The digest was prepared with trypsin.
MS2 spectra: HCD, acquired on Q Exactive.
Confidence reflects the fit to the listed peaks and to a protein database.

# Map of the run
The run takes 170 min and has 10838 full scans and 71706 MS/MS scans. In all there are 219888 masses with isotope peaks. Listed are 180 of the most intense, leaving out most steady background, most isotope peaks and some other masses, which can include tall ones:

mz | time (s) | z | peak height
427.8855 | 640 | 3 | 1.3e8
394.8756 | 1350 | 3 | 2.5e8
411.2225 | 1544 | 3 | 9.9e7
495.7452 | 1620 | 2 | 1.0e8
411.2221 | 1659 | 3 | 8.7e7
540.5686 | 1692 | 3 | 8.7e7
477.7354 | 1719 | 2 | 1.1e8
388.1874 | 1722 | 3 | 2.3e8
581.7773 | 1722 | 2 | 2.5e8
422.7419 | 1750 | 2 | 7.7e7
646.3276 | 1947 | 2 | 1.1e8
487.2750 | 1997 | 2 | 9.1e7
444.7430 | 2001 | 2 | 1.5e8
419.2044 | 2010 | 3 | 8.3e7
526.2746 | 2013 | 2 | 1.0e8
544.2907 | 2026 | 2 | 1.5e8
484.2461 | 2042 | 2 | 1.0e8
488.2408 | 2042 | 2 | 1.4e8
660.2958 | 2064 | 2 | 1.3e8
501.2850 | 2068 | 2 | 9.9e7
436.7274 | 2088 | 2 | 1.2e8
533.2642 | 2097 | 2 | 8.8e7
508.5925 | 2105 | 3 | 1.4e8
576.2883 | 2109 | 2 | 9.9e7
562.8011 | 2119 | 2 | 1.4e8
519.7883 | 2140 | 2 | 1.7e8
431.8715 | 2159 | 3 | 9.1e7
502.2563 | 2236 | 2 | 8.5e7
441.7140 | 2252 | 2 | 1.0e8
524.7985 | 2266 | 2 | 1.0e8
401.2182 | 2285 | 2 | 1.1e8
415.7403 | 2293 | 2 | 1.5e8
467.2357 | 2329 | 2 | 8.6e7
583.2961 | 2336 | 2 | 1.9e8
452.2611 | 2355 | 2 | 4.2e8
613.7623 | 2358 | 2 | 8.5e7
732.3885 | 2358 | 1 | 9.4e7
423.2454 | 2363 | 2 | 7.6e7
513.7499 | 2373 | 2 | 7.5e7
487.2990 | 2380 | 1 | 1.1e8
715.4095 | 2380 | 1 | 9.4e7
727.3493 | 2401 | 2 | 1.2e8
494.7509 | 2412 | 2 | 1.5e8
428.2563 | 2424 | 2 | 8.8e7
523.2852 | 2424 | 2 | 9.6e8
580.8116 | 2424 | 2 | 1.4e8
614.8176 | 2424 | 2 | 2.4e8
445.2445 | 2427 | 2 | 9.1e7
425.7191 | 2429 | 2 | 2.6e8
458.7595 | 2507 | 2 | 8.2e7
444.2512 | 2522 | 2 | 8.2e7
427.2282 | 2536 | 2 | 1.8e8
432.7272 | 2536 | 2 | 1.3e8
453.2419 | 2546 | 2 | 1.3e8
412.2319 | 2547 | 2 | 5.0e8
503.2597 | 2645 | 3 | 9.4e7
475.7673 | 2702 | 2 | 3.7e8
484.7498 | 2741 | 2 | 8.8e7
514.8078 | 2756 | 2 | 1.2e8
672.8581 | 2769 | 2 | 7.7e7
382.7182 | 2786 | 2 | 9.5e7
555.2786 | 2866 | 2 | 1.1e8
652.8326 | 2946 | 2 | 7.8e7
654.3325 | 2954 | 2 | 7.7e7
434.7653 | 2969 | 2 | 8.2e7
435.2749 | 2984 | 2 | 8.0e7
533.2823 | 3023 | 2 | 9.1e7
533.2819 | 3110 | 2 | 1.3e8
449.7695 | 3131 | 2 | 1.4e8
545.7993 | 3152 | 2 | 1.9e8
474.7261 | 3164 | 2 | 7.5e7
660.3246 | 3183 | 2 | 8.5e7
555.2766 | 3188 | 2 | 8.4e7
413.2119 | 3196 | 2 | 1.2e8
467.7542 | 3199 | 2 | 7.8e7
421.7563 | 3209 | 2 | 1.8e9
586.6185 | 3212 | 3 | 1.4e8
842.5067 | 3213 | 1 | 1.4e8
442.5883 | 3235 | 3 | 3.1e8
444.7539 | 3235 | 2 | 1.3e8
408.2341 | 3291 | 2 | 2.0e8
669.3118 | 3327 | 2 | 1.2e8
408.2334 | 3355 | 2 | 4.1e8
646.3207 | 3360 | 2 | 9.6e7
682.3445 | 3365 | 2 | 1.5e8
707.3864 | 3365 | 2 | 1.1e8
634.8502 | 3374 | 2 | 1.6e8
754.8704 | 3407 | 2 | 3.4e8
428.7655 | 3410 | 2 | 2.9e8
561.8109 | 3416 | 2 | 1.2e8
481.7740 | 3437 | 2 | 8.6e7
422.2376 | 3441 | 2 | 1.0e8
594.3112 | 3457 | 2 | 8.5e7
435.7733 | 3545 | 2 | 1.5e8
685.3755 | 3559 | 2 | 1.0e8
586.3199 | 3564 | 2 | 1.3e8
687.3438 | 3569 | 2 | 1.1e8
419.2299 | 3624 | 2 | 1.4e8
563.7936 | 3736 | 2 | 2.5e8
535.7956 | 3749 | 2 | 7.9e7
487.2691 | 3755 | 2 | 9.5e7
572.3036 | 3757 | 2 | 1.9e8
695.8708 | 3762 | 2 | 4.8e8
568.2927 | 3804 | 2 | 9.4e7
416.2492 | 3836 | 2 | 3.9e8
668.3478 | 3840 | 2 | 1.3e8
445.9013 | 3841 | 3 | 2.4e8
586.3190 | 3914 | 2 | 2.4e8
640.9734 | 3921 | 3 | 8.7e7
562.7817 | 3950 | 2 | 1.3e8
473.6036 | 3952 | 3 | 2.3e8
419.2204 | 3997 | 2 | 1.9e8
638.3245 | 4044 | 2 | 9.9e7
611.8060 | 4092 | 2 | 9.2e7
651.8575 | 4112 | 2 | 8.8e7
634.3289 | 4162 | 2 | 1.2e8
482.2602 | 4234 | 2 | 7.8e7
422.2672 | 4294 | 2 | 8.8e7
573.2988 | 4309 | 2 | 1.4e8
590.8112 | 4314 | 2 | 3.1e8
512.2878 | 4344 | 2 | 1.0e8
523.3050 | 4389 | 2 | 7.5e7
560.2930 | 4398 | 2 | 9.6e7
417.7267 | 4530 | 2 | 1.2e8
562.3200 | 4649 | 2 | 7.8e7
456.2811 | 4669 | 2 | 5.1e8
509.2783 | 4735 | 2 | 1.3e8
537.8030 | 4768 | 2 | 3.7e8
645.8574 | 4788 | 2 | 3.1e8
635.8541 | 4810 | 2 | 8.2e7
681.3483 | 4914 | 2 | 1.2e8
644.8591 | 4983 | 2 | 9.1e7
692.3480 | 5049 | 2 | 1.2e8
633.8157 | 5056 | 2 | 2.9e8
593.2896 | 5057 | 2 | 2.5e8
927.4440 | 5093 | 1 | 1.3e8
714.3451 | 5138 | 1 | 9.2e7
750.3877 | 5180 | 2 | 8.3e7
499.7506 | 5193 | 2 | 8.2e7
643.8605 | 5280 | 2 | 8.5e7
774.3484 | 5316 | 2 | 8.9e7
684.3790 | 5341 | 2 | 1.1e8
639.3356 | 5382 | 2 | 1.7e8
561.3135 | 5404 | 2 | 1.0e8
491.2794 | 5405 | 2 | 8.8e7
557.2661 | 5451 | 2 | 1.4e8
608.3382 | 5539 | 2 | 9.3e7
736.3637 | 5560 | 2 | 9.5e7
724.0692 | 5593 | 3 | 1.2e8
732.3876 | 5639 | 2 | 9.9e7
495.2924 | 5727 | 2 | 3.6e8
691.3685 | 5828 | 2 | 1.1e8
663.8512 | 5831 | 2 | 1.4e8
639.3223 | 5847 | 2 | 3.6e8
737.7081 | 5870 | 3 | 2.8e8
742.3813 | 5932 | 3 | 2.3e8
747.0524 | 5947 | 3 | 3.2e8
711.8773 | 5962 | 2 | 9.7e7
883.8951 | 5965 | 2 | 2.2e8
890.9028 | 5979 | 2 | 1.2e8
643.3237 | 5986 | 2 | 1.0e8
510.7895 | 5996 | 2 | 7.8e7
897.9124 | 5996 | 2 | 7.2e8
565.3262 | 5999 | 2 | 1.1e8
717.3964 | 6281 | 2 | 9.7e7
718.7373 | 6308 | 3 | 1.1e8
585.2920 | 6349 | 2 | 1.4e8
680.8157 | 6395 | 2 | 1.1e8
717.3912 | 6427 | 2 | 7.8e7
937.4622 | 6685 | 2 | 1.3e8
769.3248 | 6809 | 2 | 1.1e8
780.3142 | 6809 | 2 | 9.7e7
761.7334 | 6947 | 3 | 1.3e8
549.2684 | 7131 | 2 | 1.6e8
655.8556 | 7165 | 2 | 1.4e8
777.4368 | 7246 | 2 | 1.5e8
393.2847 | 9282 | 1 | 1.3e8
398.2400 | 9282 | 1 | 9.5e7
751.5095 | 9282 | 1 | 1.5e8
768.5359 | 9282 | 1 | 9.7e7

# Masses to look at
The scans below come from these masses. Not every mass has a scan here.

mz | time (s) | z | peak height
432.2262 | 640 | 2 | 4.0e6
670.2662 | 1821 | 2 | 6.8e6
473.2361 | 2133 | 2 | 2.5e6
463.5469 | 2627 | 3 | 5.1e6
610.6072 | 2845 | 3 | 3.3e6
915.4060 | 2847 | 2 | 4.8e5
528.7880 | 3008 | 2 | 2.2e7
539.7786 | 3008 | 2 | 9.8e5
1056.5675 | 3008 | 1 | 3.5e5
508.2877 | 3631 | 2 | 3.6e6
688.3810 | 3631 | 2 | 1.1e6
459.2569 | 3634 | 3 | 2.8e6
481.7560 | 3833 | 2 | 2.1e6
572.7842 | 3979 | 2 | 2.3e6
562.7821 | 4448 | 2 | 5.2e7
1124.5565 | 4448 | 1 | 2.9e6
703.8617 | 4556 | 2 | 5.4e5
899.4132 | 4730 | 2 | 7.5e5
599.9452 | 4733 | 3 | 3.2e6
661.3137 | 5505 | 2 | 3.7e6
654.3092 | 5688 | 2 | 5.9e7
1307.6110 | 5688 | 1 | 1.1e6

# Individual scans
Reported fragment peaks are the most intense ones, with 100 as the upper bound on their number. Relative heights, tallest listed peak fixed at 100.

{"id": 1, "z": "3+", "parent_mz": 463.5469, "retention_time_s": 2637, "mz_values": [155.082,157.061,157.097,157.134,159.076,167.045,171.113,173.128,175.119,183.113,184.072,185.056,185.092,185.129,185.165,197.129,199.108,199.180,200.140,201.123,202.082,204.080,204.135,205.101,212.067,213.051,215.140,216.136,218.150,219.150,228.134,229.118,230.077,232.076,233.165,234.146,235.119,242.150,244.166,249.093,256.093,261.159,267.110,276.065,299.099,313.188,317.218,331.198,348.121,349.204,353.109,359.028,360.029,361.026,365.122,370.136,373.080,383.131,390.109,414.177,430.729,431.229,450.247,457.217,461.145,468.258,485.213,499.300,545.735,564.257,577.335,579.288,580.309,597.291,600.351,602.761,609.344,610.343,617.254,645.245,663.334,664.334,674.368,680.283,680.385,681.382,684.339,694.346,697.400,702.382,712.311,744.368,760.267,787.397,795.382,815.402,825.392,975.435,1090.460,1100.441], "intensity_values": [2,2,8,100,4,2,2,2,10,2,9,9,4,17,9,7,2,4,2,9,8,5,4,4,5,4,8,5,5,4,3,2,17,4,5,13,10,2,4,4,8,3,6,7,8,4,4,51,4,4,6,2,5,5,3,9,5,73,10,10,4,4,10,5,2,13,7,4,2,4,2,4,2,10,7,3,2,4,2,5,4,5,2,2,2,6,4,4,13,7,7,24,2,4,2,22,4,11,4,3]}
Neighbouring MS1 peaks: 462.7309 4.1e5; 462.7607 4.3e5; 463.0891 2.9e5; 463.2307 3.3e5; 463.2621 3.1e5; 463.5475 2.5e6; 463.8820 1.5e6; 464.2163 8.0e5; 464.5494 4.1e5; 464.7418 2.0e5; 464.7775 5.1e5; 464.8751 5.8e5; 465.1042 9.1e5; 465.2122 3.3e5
Matches: {"AINDC[Carbamidomethyl]AFEHPSK": "99%"}
Fragment assignments:
m/z 157.097: y3-H2O++
m/z 157.134: a2+
m/z 185.129: b2+
m/z 216.136: y2-H2O+
m/z 234.146: y2+
m/z 313.188: y3-H2O+
m/z 331.198: y3+
m/z 390.109: int. NDC[Carbamidomethyl]
m/z 414.177: int. FEH
m/z 450.247: y4-H2O+
m/z 461.145: int. NDC[Carbamidomethyl]A
m/z 468.258: y4+
m/z 485.213: int. AFEH
m/z 545.735: y9++
m/z 579.288: y5-H2O+
m/z 602.761: y10++
m/z 744.368: y6+
m/z 815.402: y7+
m/z 975.435: y8+
m/z 1090.460: y9+

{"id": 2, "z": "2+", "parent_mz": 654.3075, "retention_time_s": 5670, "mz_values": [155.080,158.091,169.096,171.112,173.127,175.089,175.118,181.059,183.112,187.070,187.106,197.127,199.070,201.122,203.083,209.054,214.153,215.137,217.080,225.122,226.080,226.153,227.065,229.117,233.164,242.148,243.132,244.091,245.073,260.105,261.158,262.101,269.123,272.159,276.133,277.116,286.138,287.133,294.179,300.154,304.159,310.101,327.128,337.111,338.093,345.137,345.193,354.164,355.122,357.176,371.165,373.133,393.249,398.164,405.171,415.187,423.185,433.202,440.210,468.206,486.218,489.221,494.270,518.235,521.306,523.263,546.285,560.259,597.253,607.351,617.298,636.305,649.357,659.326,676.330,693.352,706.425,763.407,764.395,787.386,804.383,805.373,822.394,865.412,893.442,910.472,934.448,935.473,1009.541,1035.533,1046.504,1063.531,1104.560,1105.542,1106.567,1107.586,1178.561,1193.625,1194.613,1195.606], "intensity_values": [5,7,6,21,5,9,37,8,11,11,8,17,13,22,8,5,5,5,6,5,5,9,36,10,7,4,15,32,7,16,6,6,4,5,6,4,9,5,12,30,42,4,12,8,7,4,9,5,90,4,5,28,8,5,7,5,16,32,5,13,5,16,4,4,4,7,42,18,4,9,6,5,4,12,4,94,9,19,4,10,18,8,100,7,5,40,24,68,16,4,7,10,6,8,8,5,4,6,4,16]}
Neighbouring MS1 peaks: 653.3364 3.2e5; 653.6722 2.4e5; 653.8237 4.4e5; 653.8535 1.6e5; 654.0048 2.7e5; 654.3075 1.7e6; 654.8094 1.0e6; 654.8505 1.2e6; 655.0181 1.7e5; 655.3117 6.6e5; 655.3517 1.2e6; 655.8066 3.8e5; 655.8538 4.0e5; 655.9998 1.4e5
Matches: {"EDQLEFLEER": "99%"}
Fragment assignments:
m/z 158.091: y1-NH3+
m/z 175.118: y1+
m/z 214.153: int. QL-CO
m/z 215.137: int. LE-CO
m/z 217.080: a2+
m/z 225.122: int. LE-H2O
m/z 227.065: b2-H2O+
m/z 233.164: int. FL-CO
m/z 242.148: int. QL
m/z 243.132: int. LE
m/z 244.091: int. DQ
m/z 245.073: b2+
m/z 261.158: int. FL
m/z 277.116: int. EF
m/z 287.133: y2-NH3+
m/z 304.159: y2+
m/z 345.137: a3+
m/z 355.122: b3-H2O+
m/z 357.176: int. DQL
m/z 373.133: b3+
m/z 415.187: y3-H2O+
m/z 433.202: y3+
m/z 468.206: b4-H2O+
m/z 486.218: b4+
m/z 523.263: y8-H2O++
m/z 546.285: y4+
m/z 597.253: b5-H2O+
m/z 676.330: y5-NH3+
m/z 693.352: y5+
m/z 804.383: y6-H2O+
m/z 805.373: y6-NH3+
m/z 822.394: y6+
m/z 935.473: y7+
m/z 1046.504: y8-NH3+
m/z 1063.531: y8+
m/z 1178.561: y9+

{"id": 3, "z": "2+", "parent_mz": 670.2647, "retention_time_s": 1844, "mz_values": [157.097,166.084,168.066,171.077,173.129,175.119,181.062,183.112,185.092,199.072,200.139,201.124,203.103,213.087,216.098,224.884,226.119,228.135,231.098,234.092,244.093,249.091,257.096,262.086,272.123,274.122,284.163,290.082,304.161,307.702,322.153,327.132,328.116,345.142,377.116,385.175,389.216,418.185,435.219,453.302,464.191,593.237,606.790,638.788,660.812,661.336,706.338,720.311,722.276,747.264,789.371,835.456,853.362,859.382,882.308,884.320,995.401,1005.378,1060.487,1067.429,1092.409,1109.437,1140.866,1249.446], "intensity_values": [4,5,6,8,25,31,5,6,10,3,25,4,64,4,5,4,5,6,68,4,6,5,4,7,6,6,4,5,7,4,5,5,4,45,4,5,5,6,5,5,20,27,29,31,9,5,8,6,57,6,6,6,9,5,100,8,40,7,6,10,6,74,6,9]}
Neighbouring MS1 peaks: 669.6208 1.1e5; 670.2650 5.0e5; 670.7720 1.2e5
Matches: {"TENLC[Carbamidomethyl]EEC[Carbamidomethyl]ER": "99%"}
Fragment assignments:
m/z 175.119: y1+
m/z 200.139: int. NL-CO
m/z 203.103: a2+
m/z 213.087: b2-H2O+
m/z 216.098: int. EN-CO
m/z 228.135: int. NL
m/z 231.098: b2+
m/z 244.093: int. EN
m/z 262.086: int. C[Carbamidomethyl]E-CO
m/z 274.122: int. LC[Carbamidomethyl]
m/z 290.082: int. C[Carbamidomethyl]E
m/z 304.161: y2+
m/z 327.132: b3-H2O+
m/z 328.116: b3-NH3+
m/z 345.142: b3+
m/z 464.191: y3+
m/z 593.237: y4+
m/z 722.276: y5+
m/z 882.308: y6+
m/z 995.401: y7+
m/z 1092.409: y8-NH3+
m/z 1109.437: y8+

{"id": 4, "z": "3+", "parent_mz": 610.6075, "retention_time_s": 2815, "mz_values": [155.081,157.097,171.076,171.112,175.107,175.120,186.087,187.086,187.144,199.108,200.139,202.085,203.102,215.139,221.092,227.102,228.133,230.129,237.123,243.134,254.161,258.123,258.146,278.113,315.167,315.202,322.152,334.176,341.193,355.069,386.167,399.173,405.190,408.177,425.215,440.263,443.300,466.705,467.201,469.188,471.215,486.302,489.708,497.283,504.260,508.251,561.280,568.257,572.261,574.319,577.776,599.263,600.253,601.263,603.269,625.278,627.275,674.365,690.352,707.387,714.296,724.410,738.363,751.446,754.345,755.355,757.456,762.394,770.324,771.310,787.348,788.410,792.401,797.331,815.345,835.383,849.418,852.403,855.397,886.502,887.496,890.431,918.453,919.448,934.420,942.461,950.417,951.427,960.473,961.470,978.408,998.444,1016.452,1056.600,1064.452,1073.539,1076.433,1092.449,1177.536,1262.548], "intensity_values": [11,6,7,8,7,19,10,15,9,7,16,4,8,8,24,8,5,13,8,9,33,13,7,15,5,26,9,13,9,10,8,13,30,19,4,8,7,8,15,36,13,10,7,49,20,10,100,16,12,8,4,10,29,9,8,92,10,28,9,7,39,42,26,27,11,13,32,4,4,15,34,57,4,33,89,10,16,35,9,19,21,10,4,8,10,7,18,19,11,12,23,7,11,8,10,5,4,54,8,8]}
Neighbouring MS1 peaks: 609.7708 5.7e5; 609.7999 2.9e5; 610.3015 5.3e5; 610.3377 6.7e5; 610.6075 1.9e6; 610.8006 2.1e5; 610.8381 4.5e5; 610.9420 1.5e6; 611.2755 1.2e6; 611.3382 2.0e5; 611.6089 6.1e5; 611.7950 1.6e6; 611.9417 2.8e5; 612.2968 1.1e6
Matches: {"RPGC[Carbamidomethyl]ENTYNLGVM[Oxidation]M[Oxidation]R": "99%"}
Fragment assignments:
m/z 175.120: y1+
m/z 227.102: b4-H2O++
m/z 254.161: b2+
m/z 322.152: y2+
m/z 399.173: b7-H2O++
m/z 405.190: y3-CH4SO+
m/z 408.177: b7++
m/z 469.188: y3+
m/z 471.215: b4+
m/z 489.708: b8++
m/z 504.260: y4-CH4SO+
m/z 561.280: y5-CH4SO+
m/z 568.257: y4+
m/z 572.261: a5+
m/z 600.253: b5+
m/z 603.269: b10++
m/z 625.278: y5+
m/z 674.365: y6-CH4SO+
m/z 714.296: b6+
m/z 738.363: y6+
m/z 787.348: a7+
m/z 788.410: y7-CH4SO+
m/z 797.331: b7-H2O+
m/z 815.345: b7+
m/z 835.383: y7-NH3+
m/z 852.403: y7+
m/z 950.417: a8+
m/z 951.427: a8+ M+1
m/z 978.408: b8+
m/z 998.444: y8-NH3+
m/z 1064.452: a9+
m/z 1092.449: b9+
m/z 1262.548: b11+

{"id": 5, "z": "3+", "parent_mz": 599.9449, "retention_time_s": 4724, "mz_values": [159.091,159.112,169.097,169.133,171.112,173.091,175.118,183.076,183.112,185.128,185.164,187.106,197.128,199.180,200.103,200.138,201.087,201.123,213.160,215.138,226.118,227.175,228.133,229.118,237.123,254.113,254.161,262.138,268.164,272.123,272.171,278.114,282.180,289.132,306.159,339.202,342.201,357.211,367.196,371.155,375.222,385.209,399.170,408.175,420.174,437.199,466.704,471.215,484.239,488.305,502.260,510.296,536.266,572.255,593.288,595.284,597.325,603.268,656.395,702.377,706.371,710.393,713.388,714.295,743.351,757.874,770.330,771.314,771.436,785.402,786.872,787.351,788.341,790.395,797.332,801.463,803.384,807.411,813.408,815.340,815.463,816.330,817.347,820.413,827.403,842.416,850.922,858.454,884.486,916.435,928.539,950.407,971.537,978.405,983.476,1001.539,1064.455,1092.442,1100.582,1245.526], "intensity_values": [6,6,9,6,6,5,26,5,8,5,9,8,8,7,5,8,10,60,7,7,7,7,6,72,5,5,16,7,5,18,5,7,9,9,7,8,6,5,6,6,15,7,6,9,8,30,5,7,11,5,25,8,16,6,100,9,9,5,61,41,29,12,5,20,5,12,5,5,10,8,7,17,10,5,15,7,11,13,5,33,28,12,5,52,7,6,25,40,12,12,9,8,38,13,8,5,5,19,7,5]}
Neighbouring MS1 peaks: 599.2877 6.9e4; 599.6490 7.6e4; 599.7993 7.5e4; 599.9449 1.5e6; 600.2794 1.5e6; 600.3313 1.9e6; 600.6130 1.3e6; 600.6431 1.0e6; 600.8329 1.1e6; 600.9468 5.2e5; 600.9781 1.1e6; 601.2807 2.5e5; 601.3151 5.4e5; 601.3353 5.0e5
Relative to scan 4, this peptide measures about 31.99 Da lighter. Recurring here: that scan's b4+, b6+, b7+, b7++, b8+, b9+, b10++ and y1+. Moved by the same mass: that scan's y3+ to 437.199, y4+ to 536.266, y5+ to 593.288, y6+ to 706.371, y7+ to 820.413.
Matches: {"RPGC[Carbamidomethyl]ENTYNLGVMMR": "99%"}
Fragment assignments:
m/z 175.118: y1+
m/z 254.161: b2+
m/z 289.132: y2-NH3+
m/z 306.159: y2+
m/z 399.170: b7-H2O++
m/z 408.175: b7++
m/z 420.174: y3-NH3+
m/z 437.199: y3+
m/z 471.215: b4+
m/z 536.266: y4+
m/z 593.288: y5+
m/z 603.268: b10++
m/z 706.371: y6+
m/z 714.295: b6+
m/z 787.351: a7+
m/z 797.332: b7-H2O+
m/z 803.384: y7-NH3+
m/z 815.340: b7+
m/z 820.413: y7+
m/z 950.407: a8+
m/z 978.405: b8+
m/z 983.476: y8+
m/z 1064.455: a9+
m/z 1092.442: b9+
m/z 1245.526: b11-NH3+

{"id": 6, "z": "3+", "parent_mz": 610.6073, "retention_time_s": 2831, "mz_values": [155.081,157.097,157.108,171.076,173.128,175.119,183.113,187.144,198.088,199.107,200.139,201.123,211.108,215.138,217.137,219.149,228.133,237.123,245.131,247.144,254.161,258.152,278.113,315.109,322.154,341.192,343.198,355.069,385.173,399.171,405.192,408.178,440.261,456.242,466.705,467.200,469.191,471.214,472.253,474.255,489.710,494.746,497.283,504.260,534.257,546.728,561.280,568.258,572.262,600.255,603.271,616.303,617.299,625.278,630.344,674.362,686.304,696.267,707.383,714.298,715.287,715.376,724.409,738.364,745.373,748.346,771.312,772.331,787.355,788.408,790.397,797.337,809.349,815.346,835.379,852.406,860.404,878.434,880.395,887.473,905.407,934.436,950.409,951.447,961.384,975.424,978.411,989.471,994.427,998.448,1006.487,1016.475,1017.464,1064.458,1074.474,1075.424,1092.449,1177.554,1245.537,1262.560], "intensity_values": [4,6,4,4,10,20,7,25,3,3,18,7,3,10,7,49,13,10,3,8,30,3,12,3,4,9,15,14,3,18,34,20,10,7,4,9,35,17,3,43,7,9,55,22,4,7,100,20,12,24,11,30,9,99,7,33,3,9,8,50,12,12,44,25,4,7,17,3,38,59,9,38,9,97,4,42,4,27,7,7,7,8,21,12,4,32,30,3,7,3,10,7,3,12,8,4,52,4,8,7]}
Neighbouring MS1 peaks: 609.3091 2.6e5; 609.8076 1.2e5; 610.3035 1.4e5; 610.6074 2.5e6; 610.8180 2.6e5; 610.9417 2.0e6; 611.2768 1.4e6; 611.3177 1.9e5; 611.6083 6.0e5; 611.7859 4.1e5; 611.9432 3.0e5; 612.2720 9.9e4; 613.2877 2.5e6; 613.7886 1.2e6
The same precursor as scan 4 and at about the same time. The peaks in common include scan 4's b11+, y1+, y2+, y3+, y4+, y5+, y6+ and y7+.
Matches: {"RPGC[Carbamidomethyl]ENTYNLGVM[Oxidation]M[Oxidation]R": "99%"}
Fragment assignments:
m/z 157.108: y1-H2O+
m/z 175.119: y1+
m/z 254.161: b2+
m/z 315.109: int. PGC[Carbamidomethyl]
m/z 322.154: y2+
m/z 399.171: b7-H2O++
m/z 405.192: y3-CH4SO+
m/z 408.178: b7++
m/z 469.191: y3+
m/z 471.214: b4+
m/z 489.710: b8++
m/z 504.260: y4-CH4SO+
m/z 546.728: b9++
m/z 561.280: y5-CH4SO+
m/z 568.258: y4+
m/z 572.262: a5+
m/z 600.255: b5+
m/z 603.271: b10++
m/z 625.278: y5+
m/z 674.362: y6-CH4SO+
m/z 686.304: a6+
m/z 714.298: b6+
m/z 738.364: y6+
m/z 787.355: a7+
m/z 788.408: y7-CH4SO+
m/z 797.337: b7-H2O+
m/z 815.346: b7+
m/z 835.379: y7-NH3+
m/z 852.406: y7+
m/z 950.409: a8+
m/z 961.384: b8-NH3+
m/z 978.411: b8+
m/z 998.448: y8-NH3+
m/z 1064.458: a9+
m/z 1075.424: b9-NH3+
m/z 1092.449: b9+
m/z 1245.537: b11-NH3+
m/z 1262.560: b11+

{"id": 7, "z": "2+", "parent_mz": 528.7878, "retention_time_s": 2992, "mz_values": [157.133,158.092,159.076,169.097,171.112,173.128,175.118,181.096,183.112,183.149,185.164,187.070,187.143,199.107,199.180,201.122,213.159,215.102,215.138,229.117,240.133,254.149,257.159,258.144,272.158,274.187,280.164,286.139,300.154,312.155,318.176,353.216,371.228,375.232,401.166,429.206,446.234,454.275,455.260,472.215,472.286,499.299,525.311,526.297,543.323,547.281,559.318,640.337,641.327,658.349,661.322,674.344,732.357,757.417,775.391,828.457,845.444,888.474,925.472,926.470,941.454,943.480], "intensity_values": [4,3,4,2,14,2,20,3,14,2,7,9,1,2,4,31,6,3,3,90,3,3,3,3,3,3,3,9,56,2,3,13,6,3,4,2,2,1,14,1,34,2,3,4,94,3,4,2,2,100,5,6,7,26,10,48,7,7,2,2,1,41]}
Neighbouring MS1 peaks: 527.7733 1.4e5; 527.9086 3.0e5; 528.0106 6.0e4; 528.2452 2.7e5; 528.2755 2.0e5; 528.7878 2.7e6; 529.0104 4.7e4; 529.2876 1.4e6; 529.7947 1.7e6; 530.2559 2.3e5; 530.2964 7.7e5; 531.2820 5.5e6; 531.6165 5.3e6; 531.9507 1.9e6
Matches: {"IDAVDAPTVR": "99%"}
Fragment assignments:
m/z 158.092: y1-NH3+
m/z 159.076: int. DA-CO
m/z 169.097: int. AP
m/z 171.112: int. AV
m/z 175.118: y1+
m/z 181.096: int. PT-H2O
m/z 187.070: int. DA
m/z 199.107: int. PT
m/z 201.122: a2+
m/z 215.102: int. VD
m/z 229.117: b2+
m/z 257.159: y2-NH3+
m/z 272.158: a3+
m/z 274.187: y2+
m/z 286.139: int. DAV
m/z 300.154: b3+
m/z 375.232: y3+
m/z 401.166: int. DAVD
m/z 454.275: y4-H2O+
m/z 455.260: y4-NH3+
m/z 472.286: y4+
m/z 525.311: y5-H2O+
m/z 526.297: y5-NH3+
m/z 543.323: y5+
m/z 640.337: y6-H2O+
m/z 641.327: y6-NH3+
m/z 658.349: y6+
m/z 757.417: y7+
m/z 828.457: y8+
m/z 925.472: y9-H2O+
m/z 926.470: y9-H2O+ M+1
m/z 943.480: y9+

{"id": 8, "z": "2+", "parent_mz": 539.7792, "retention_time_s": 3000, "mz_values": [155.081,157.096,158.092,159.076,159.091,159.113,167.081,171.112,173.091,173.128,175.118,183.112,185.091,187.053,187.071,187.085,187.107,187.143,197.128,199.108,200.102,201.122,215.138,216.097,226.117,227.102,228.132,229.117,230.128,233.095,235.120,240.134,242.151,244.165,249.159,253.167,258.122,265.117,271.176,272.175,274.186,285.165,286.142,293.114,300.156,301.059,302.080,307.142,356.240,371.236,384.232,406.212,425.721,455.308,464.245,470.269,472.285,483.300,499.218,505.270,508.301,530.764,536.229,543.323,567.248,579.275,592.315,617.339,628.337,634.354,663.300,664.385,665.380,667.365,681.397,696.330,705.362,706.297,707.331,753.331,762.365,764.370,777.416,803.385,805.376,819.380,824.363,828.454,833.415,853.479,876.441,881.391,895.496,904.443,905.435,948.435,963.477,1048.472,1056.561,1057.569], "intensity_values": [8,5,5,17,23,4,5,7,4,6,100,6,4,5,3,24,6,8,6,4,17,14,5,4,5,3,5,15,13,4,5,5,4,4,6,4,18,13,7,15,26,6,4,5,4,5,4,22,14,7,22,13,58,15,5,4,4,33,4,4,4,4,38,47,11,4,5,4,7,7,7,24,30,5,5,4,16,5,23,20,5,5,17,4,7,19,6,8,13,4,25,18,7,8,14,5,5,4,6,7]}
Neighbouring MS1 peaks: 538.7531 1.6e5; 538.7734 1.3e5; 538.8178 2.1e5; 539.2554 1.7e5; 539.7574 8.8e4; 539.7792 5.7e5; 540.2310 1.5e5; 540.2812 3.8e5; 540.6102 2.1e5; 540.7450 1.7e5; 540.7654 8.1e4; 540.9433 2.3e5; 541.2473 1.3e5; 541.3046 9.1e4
Against scan 7, the neutral mass is about 21.98 Da heavier. Shared peaks include scan 7's b2+, b3+, y1+, y2+, y4+ and y5+.
Matches: {"IDAVDAPTVR with a sodium ion in place of a proton (+21.982 Da); the site is not settled": "90%"}
Fragment assignments:
m/z 158.092: y1-NH3+
m/z 175.118: y1+
m/z 201.122: a2+
m/z 229.117: b2+
m/z 274.186: y2+
m/z 300.156: b3+
m/z 425.721: y8++
m/z 472.285: y4+
m/z 536.229: b5+
m/z 543.323: y5+
m/z 663.300: y6-NH3+
m/z 762.365: y7-NH3+
m/z 833.415: y8-NH3+
m/z 876.441: a9+
m/z 904.443: b9+
m/z 948.435: y9-NH3+

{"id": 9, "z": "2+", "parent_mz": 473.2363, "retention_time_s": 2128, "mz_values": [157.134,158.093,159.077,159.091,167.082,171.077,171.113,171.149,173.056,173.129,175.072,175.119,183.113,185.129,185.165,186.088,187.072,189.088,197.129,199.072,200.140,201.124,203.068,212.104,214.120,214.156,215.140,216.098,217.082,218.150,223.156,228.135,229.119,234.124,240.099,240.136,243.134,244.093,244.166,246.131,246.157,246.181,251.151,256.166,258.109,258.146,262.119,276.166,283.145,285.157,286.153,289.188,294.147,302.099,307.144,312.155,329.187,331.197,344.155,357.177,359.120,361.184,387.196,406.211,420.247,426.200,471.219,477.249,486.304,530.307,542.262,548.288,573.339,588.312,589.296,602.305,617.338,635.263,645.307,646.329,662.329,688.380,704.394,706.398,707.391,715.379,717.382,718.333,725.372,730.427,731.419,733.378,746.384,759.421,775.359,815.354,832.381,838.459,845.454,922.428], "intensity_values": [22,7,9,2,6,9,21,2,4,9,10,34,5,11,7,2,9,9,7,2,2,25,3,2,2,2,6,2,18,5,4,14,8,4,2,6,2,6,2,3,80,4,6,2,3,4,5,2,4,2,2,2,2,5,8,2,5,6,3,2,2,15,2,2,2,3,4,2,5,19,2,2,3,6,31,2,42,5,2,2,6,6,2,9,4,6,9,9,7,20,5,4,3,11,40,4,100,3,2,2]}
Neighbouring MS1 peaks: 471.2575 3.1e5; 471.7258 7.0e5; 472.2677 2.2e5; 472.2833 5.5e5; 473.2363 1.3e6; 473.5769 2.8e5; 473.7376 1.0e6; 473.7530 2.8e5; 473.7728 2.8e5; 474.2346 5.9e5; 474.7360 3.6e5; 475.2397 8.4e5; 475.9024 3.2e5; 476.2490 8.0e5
Matches: {"LGGEDIDAR": "99%"}
Fragment assignments:
m/z 158.093: y1-NH3+
m/z 159.077: int. GE-CO
m/z 171.113: b2+
m/z 175.119: y1+
m/z 187.072: int. GE
m/z 200.140: a3+
m/z 201.124: int. DI-CO
m/z 228.135: b3+
m/z 229.119: int. DI
m/z 244.093: int. GGE
m/z 246.157: y2+
m/z 302.099: int. GED
m/z 344.155: y3-NH3+
m/z 357.177: b4+
m/z 359.120: int. GGED
m/z 361.184: y3+
m/z 589.296: y5+
m/z 718.333: y6+
m/z 775.359: y7+
m/z 815.354: y8-NH3+
m/z 832.381: y8+

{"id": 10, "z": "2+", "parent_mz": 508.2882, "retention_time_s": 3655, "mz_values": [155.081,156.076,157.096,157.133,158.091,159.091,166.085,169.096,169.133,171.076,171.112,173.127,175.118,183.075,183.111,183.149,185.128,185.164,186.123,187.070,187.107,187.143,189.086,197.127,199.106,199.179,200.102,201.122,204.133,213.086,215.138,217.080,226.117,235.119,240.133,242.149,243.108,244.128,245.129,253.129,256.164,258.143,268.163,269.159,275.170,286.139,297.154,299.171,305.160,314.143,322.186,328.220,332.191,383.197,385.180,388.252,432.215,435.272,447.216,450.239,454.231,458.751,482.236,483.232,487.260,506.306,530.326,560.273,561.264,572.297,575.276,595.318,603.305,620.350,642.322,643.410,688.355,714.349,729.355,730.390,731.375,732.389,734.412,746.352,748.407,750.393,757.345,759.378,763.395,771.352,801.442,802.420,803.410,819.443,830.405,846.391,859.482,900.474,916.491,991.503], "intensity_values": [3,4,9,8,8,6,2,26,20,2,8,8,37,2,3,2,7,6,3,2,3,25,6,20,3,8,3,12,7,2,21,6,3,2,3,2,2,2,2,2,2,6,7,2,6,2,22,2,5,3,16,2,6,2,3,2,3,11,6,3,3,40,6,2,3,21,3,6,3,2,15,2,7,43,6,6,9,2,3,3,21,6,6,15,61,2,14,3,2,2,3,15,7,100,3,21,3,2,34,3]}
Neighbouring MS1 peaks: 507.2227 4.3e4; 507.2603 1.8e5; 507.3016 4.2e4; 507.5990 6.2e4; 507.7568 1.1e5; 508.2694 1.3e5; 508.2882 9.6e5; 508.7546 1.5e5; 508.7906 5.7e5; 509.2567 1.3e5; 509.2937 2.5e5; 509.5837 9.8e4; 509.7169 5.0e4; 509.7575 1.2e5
Matches: {"VPAQNAIFR": "99%"}
Fragment assignments:
m/z 157.133: int. AI-CO
m/z 158.091: y1-NH3+
m/z 169.096: int. PA
m/z 169.133: a2+
m/z 175.118: y1+
m/z 185.128: int. AI
m/z 197.127: b2+
m/z 200.102: int. AQ
m/z 243.108: int. QN
m/z 268.163: b3+
m/z 297.154: int. PAQ
m/z 299.171: int. NAI
m/z 305.160: y2-NH3+
m/z 314.143: int. AQN
m/z 322.186: y2+
m/z 385.180: int. AQNA
m/z 435.272: y3+
m/z 450.239: y8-NH3++
m/z 458.751: y8++
m/z 482.236: int. PAQNA
m/z 506.306: y4+
m/z 595.318: int. PAQNAI
m/z 620.350: y5+
m/z 731.375: y6-NH3+
m/z 748.407: y6+
m/z 802.420: y7-NH3+
m/z 819.443: y7+
m/z 916.491: y8+

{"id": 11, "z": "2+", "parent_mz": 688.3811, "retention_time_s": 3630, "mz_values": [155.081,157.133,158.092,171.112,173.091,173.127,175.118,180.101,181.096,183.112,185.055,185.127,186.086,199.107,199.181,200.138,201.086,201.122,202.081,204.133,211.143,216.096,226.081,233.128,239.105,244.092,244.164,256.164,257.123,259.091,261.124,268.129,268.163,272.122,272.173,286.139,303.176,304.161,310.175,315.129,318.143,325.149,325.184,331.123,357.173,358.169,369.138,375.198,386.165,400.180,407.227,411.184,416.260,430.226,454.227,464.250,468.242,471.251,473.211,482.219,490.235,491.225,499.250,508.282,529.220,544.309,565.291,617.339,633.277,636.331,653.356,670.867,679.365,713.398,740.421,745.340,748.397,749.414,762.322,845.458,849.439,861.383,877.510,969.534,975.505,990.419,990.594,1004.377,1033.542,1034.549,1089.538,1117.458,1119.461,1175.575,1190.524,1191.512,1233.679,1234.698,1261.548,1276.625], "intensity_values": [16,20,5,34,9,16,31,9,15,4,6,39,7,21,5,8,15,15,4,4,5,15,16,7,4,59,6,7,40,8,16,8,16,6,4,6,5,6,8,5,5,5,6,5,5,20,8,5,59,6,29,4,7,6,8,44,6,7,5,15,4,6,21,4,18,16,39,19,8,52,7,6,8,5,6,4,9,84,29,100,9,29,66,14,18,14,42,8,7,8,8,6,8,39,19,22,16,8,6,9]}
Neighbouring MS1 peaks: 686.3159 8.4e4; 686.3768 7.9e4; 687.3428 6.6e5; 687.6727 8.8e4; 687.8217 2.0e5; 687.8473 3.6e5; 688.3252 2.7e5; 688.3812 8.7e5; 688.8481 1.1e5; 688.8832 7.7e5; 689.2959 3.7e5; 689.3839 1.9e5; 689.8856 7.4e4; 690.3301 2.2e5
Matches: {"AANELKLATGPYK": "99%"}
Fragment assignments:
m/z 257.123: b3+
m/z 310.175: y2+
m/z 315.129: int. ANE
m/z 318.143: int. GPY
m/z 357.173: int. NEL
m/z 358.169: a4+
m/z 369.138: b4-NH3+
m/z 386.165: b4+
m/z 407.227: y3+
m/z 464.250: y4+
m/z 471.251: a5+
m/z 482.219: b5-NH3+
m/z 499.250: b5+
m/z 565.291: y5+
m/z 617.339: y11++
m/z 636.331: y6+
m/z 679.365: prec-H2O++
m/z 740.421: b7+
m/z 749.414: y7+
m/z 877.510: y8+
m/z 969.534: b10+
m/z 990.594: y9+
m/z 1233.679: y11+

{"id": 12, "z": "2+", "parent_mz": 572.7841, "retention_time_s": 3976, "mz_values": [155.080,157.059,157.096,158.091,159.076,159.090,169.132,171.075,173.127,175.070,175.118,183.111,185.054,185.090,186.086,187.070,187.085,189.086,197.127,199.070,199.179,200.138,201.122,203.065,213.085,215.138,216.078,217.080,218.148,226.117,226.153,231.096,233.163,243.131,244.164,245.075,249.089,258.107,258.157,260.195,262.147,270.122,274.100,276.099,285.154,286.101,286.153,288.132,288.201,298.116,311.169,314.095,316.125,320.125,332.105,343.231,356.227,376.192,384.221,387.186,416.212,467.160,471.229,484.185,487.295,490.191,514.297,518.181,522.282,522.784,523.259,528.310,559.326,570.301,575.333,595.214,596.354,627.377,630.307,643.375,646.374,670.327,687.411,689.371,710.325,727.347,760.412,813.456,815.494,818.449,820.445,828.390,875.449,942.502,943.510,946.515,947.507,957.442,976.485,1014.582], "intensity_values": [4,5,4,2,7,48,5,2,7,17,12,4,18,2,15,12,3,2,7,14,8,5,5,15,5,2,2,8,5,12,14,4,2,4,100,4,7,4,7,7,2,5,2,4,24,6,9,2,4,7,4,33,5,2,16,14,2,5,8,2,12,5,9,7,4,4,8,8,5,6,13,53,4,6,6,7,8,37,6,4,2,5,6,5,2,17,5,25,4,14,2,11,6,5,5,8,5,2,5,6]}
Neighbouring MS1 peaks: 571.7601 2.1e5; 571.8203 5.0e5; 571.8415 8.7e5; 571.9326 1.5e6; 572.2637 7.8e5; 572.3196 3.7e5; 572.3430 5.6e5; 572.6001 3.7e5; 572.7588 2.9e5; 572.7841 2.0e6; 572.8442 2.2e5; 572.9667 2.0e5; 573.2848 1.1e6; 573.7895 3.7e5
Matches: {"DSEWVGQVPK": "99%"}
Fragment assignments:
m/z 157.096: int. VG
m/z 158.091: int. GQ-CO
m/z 159.090: imm W
m/z 169.132: int. VP-CO
m/z 175.070: a2+
m/z 185.054: b2-H2O+
m/z 186.086: int. GQ
m/z 189.086: int. SE-CO
m/z 197.127: int. VP
m/z 199.070: int. SE-H2O
m/z 203.065: b2+
m/z 217.080: int. SE
m/z 226.153: y2-H2O+
m/z 244.164: y2+
m/z 258.157: int. WV-CO
m/z 285.154: int. VGQ
m/z 286.153: int. WV
m/z 288.132: int. EW-CO
m/z 298.116: int. EW-H2O
m/z 314.095: b3-H2O+
m/z 316.125: int. EW
m/z 332.105: b3+
m/z 343.231: y3+
m/z 384.221: int. VGQV
m/z 471.229: int. WVGQ
m/z 490.191: a4+
m/z 518.181: b4+
m/z 528.310: y5+
m/z 627.377: y6+
m/z 813.456: y7+
m/z 942.502: y8+
m/z 943.510: y8+ M+1

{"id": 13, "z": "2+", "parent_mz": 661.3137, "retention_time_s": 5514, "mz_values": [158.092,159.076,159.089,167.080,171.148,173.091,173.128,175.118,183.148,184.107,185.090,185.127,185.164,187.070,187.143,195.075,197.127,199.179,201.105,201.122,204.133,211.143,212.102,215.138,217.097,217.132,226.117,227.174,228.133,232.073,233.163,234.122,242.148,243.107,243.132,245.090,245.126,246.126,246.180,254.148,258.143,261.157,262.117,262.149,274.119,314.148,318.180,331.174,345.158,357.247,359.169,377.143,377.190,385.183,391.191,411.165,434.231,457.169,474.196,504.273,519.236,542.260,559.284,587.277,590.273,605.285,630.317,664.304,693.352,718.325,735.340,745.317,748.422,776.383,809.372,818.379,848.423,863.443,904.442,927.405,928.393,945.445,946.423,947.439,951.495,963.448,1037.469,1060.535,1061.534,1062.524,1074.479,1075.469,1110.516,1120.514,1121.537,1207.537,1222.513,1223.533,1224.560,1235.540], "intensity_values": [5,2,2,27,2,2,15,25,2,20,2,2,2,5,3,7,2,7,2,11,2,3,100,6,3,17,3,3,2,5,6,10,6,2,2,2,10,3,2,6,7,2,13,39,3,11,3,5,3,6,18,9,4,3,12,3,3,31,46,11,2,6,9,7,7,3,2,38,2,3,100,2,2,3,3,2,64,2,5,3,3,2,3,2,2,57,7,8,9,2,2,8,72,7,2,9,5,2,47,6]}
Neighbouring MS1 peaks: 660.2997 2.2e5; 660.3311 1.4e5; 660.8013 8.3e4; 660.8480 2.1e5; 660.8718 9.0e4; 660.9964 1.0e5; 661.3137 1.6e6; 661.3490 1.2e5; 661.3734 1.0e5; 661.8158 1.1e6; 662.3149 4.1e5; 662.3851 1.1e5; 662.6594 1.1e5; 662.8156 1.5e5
Matches: {"PNFDIAC[Carbamidomethyl]VE[Methyl]SR": "40%"}
Fragment assignments:
m/z 158.092: y1-NH3+
m/z 175.118: y1+
m/z 184.107: a2+
m/z 185.127: int. IA
m/z 195.075: b2-NH3+
m/z 212.102: b2+
m/z 215.138: int. VE[Methyl]-CO
m/z 232.073: int. AC[Carbamidomethyl]
m/z 234.122: int. NF-CO
m/z 243.132: int. VE[Methyl]
m/z 245.126: y2-NH3+
m/z 262.117: int. NF
m/z 262.149: y2+
m/z 331.174: a3+
m/z 345.158: int. IAC[Carbamidomethyl]
m/z 359.169: b3+
m/z 377.143: int. NFD
m/z 457.169: b4-NH3+
m/z 474.196: b4+
m/z 504.273: y4+
m/z 559.284: a5+
m/z 587.277: b5+
m/z 664.304: y5+
m/z 735.340: y6+
m/z 848.423: y7+
m/z 945.445: y8-H2O+
m/z 946.423: y8-NH3+
m/z 963.448: y8+
m/z 1110.516: y9+
m/z 1207.537: y10-NH3+
m/z 1224.560: y10+

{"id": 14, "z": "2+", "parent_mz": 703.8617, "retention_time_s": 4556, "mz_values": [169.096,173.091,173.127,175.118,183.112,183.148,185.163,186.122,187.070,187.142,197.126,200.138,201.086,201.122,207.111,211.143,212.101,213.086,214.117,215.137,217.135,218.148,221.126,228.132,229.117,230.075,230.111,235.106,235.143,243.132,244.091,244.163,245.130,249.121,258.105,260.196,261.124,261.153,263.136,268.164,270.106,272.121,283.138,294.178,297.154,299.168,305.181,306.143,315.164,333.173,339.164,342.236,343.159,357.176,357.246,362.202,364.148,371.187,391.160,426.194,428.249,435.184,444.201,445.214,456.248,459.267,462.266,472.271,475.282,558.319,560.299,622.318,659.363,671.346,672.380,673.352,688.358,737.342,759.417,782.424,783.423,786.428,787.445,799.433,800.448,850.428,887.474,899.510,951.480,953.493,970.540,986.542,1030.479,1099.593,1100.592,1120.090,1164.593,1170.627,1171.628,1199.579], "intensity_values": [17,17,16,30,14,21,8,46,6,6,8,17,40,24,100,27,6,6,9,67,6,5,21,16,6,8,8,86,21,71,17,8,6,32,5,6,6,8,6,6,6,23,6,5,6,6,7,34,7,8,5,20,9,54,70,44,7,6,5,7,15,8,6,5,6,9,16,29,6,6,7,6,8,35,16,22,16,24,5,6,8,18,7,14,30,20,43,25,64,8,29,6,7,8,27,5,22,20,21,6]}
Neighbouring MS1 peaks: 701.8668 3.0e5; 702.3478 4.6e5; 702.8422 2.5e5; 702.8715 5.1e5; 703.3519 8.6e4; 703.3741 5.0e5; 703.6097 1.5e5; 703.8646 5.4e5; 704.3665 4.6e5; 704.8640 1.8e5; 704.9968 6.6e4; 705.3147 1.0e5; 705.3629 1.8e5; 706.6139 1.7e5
Matches: {"LENVTIDM[Oxidation]LGSAK": "99%"}
Fragment assignments:
m/z 200.138: y2-H2O+
m/z 201.122: y2-NH3+
m/z 215.137: a2+
m/z 218.148: y2+
m/z 243.132: b2+
m/z 297.154: int. NVT-H2O
m/z 305.181: y3+
m/z 315.164: int. NVT
m/z 339.164: b3-H2O+
m/z 343.159: int. ENV
m/z 357.176: b3+
m/z 362.202: y4+
m/z 428.249: a4+
m/z 456.248: b4+
m/z 475.282: y5+
m/z 558.319: y6-CH4SO+
m/z 622.318: y6+
m/z 673.352: y7-CH4SO+
m/z 737.342: y7+
m/z 786.428: y8-CH4SO+
m/z 850.428: y8+
m/z 887.474: y9-CH4SO+
m/z 951.480: y9+
m/z 986.542: y10-CH4SO+
m/z 1100.592: y11-CH4SO+
m/z 1164.593: y11+
Probably co-isolated: AYAEAVQTVDPIK (2+), giving b2+ 235.106, y2+ 260.196, b3+ 306.143, y3+ 357.246, b4+ 435.184, y4+ 472.271, y7+ 800.448, y8+ 899.510, y10+ 1099.593, y11+ 1170.627

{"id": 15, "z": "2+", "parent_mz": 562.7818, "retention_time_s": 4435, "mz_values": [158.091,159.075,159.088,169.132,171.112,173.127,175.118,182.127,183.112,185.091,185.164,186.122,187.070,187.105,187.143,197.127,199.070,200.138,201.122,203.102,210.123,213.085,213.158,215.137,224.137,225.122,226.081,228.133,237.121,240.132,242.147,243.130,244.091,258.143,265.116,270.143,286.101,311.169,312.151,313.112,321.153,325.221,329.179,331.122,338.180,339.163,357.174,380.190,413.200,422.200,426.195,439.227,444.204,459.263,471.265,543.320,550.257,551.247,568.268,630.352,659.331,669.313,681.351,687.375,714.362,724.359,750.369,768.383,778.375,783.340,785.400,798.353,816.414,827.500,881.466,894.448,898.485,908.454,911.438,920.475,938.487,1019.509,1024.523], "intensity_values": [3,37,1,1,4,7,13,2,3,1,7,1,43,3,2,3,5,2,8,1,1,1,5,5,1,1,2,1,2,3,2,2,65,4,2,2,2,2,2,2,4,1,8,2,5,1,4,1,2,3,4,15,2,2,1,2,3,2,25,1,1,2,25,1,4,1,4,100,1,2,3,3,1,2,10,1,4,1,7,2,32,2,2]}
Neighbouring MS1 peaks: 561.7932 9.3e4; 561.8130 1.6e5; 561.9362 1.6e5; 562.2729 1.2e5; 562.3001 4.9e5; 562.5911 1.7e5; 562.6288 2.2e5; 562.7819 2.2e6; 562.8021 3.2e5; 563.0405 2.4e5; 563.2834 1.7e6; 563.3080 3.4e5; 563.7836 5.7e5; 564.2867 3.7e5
Matches: {"DAGLSLQ[Deamidated]TYR": "99%"}
Fragment assignments:
m/z 158.091: y1-NH3+
m/z 159.075: a2+
m/z 171.112: int. GL
m/z 173.127: int. LS-CO
m/z 175.118: y1+
m/z 183.112: int. LS-H2O
m/z 187.070: b2+
m/z 201.122: int. LS
m/z 215.137: int. LQ[Deamidated]-CO
m/z 226.081: b3-H2O+
m/z 237.121: int. TY-CO
m/z 240.132: int. GLS-H2O
m/z 242.147: int. AGL
m/z 243.130: int. LQ[Deamidated]
m/z 244.091: b3+
m/z 258.143: int. GLS
m/z 265.116: int. TY
m/z 321.153: y2-NH3+
m/z 329.179: a4+
m/z 338.180: y2+
m/z 339.163: b4-H2O+
m/z 357.174: b4+
m/z 422.200: y3-NH3+
m/z 426.195: b5-H2O+
m/z 439.227: y3+
m/z 444.204: b5+
m/z 550.257: y4-H2O+
m/z 551.247: y4-NH3+
m/z 568.268: y4+
m/z 681.351: y5+
m/z 750.369: y6-H2O+
m/z 768.383: y6+
m/z 881.466: y7+
m/z 920.475: y8-H2O+
m/z 938.487: y8+

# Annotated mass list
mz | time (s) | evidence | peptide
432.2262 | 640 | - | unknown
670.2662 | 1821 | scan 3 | TENLC[Carbamidomethyl]EEC[Carbamidomethyl]ER
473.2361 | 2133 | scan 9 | LGGEDIDAR
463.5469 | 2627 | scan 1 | AINDC[Carbamidomethyl]AFEHPSK
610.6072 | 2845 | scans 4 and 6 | RPGC[Carbamidomethyl]ENTYNLGVM[Oxidation]M[Oxidation]R
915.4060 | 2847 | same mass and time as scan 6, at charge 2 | RPGC[Carbamidomethyl]ENTYNLGVM[Oxidation]M[Oxidation]R
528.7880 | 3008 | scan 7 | IDAVDAPTVR
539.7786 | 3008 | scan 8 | IDAVDAPTVR plus a sodium ion in place of a proton (+21.982 Da), site not determined
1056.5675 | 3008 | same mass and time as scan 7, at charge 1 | IDAVDAPTVR
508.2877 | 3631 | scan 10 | VPAQNAIFR
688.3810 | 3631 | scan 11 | AANELKLATGPYK
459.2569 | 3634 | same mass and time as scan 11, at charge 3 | AANELKLATGPYK
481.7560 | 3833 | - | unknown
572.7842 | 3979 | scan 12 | DSEWVGQVPK
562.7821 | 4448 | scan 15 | DAGLSLQ[Deamidated]TYR
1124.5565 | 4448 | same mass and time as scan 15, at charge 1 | DAGLSLQ[Deamidated]TYR
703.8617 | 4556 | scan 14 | LENVTIDM[Oxidation]LGSAK
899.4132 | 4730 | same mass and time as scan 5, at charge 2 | RPGC[Carbamidomethyl]ENTYNLGVMMR
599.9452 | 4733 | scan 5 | RPGC[Carbamidomethyl]ENTYNLGVMMR
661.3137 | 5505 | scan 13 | PNFDIAC[Carbamidomethyl]VE[Methyl]SR (only a guess)
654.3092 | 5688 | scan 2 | EDQLEFLEER
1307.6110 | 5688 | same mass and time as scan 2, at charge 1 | EDQLEFLEER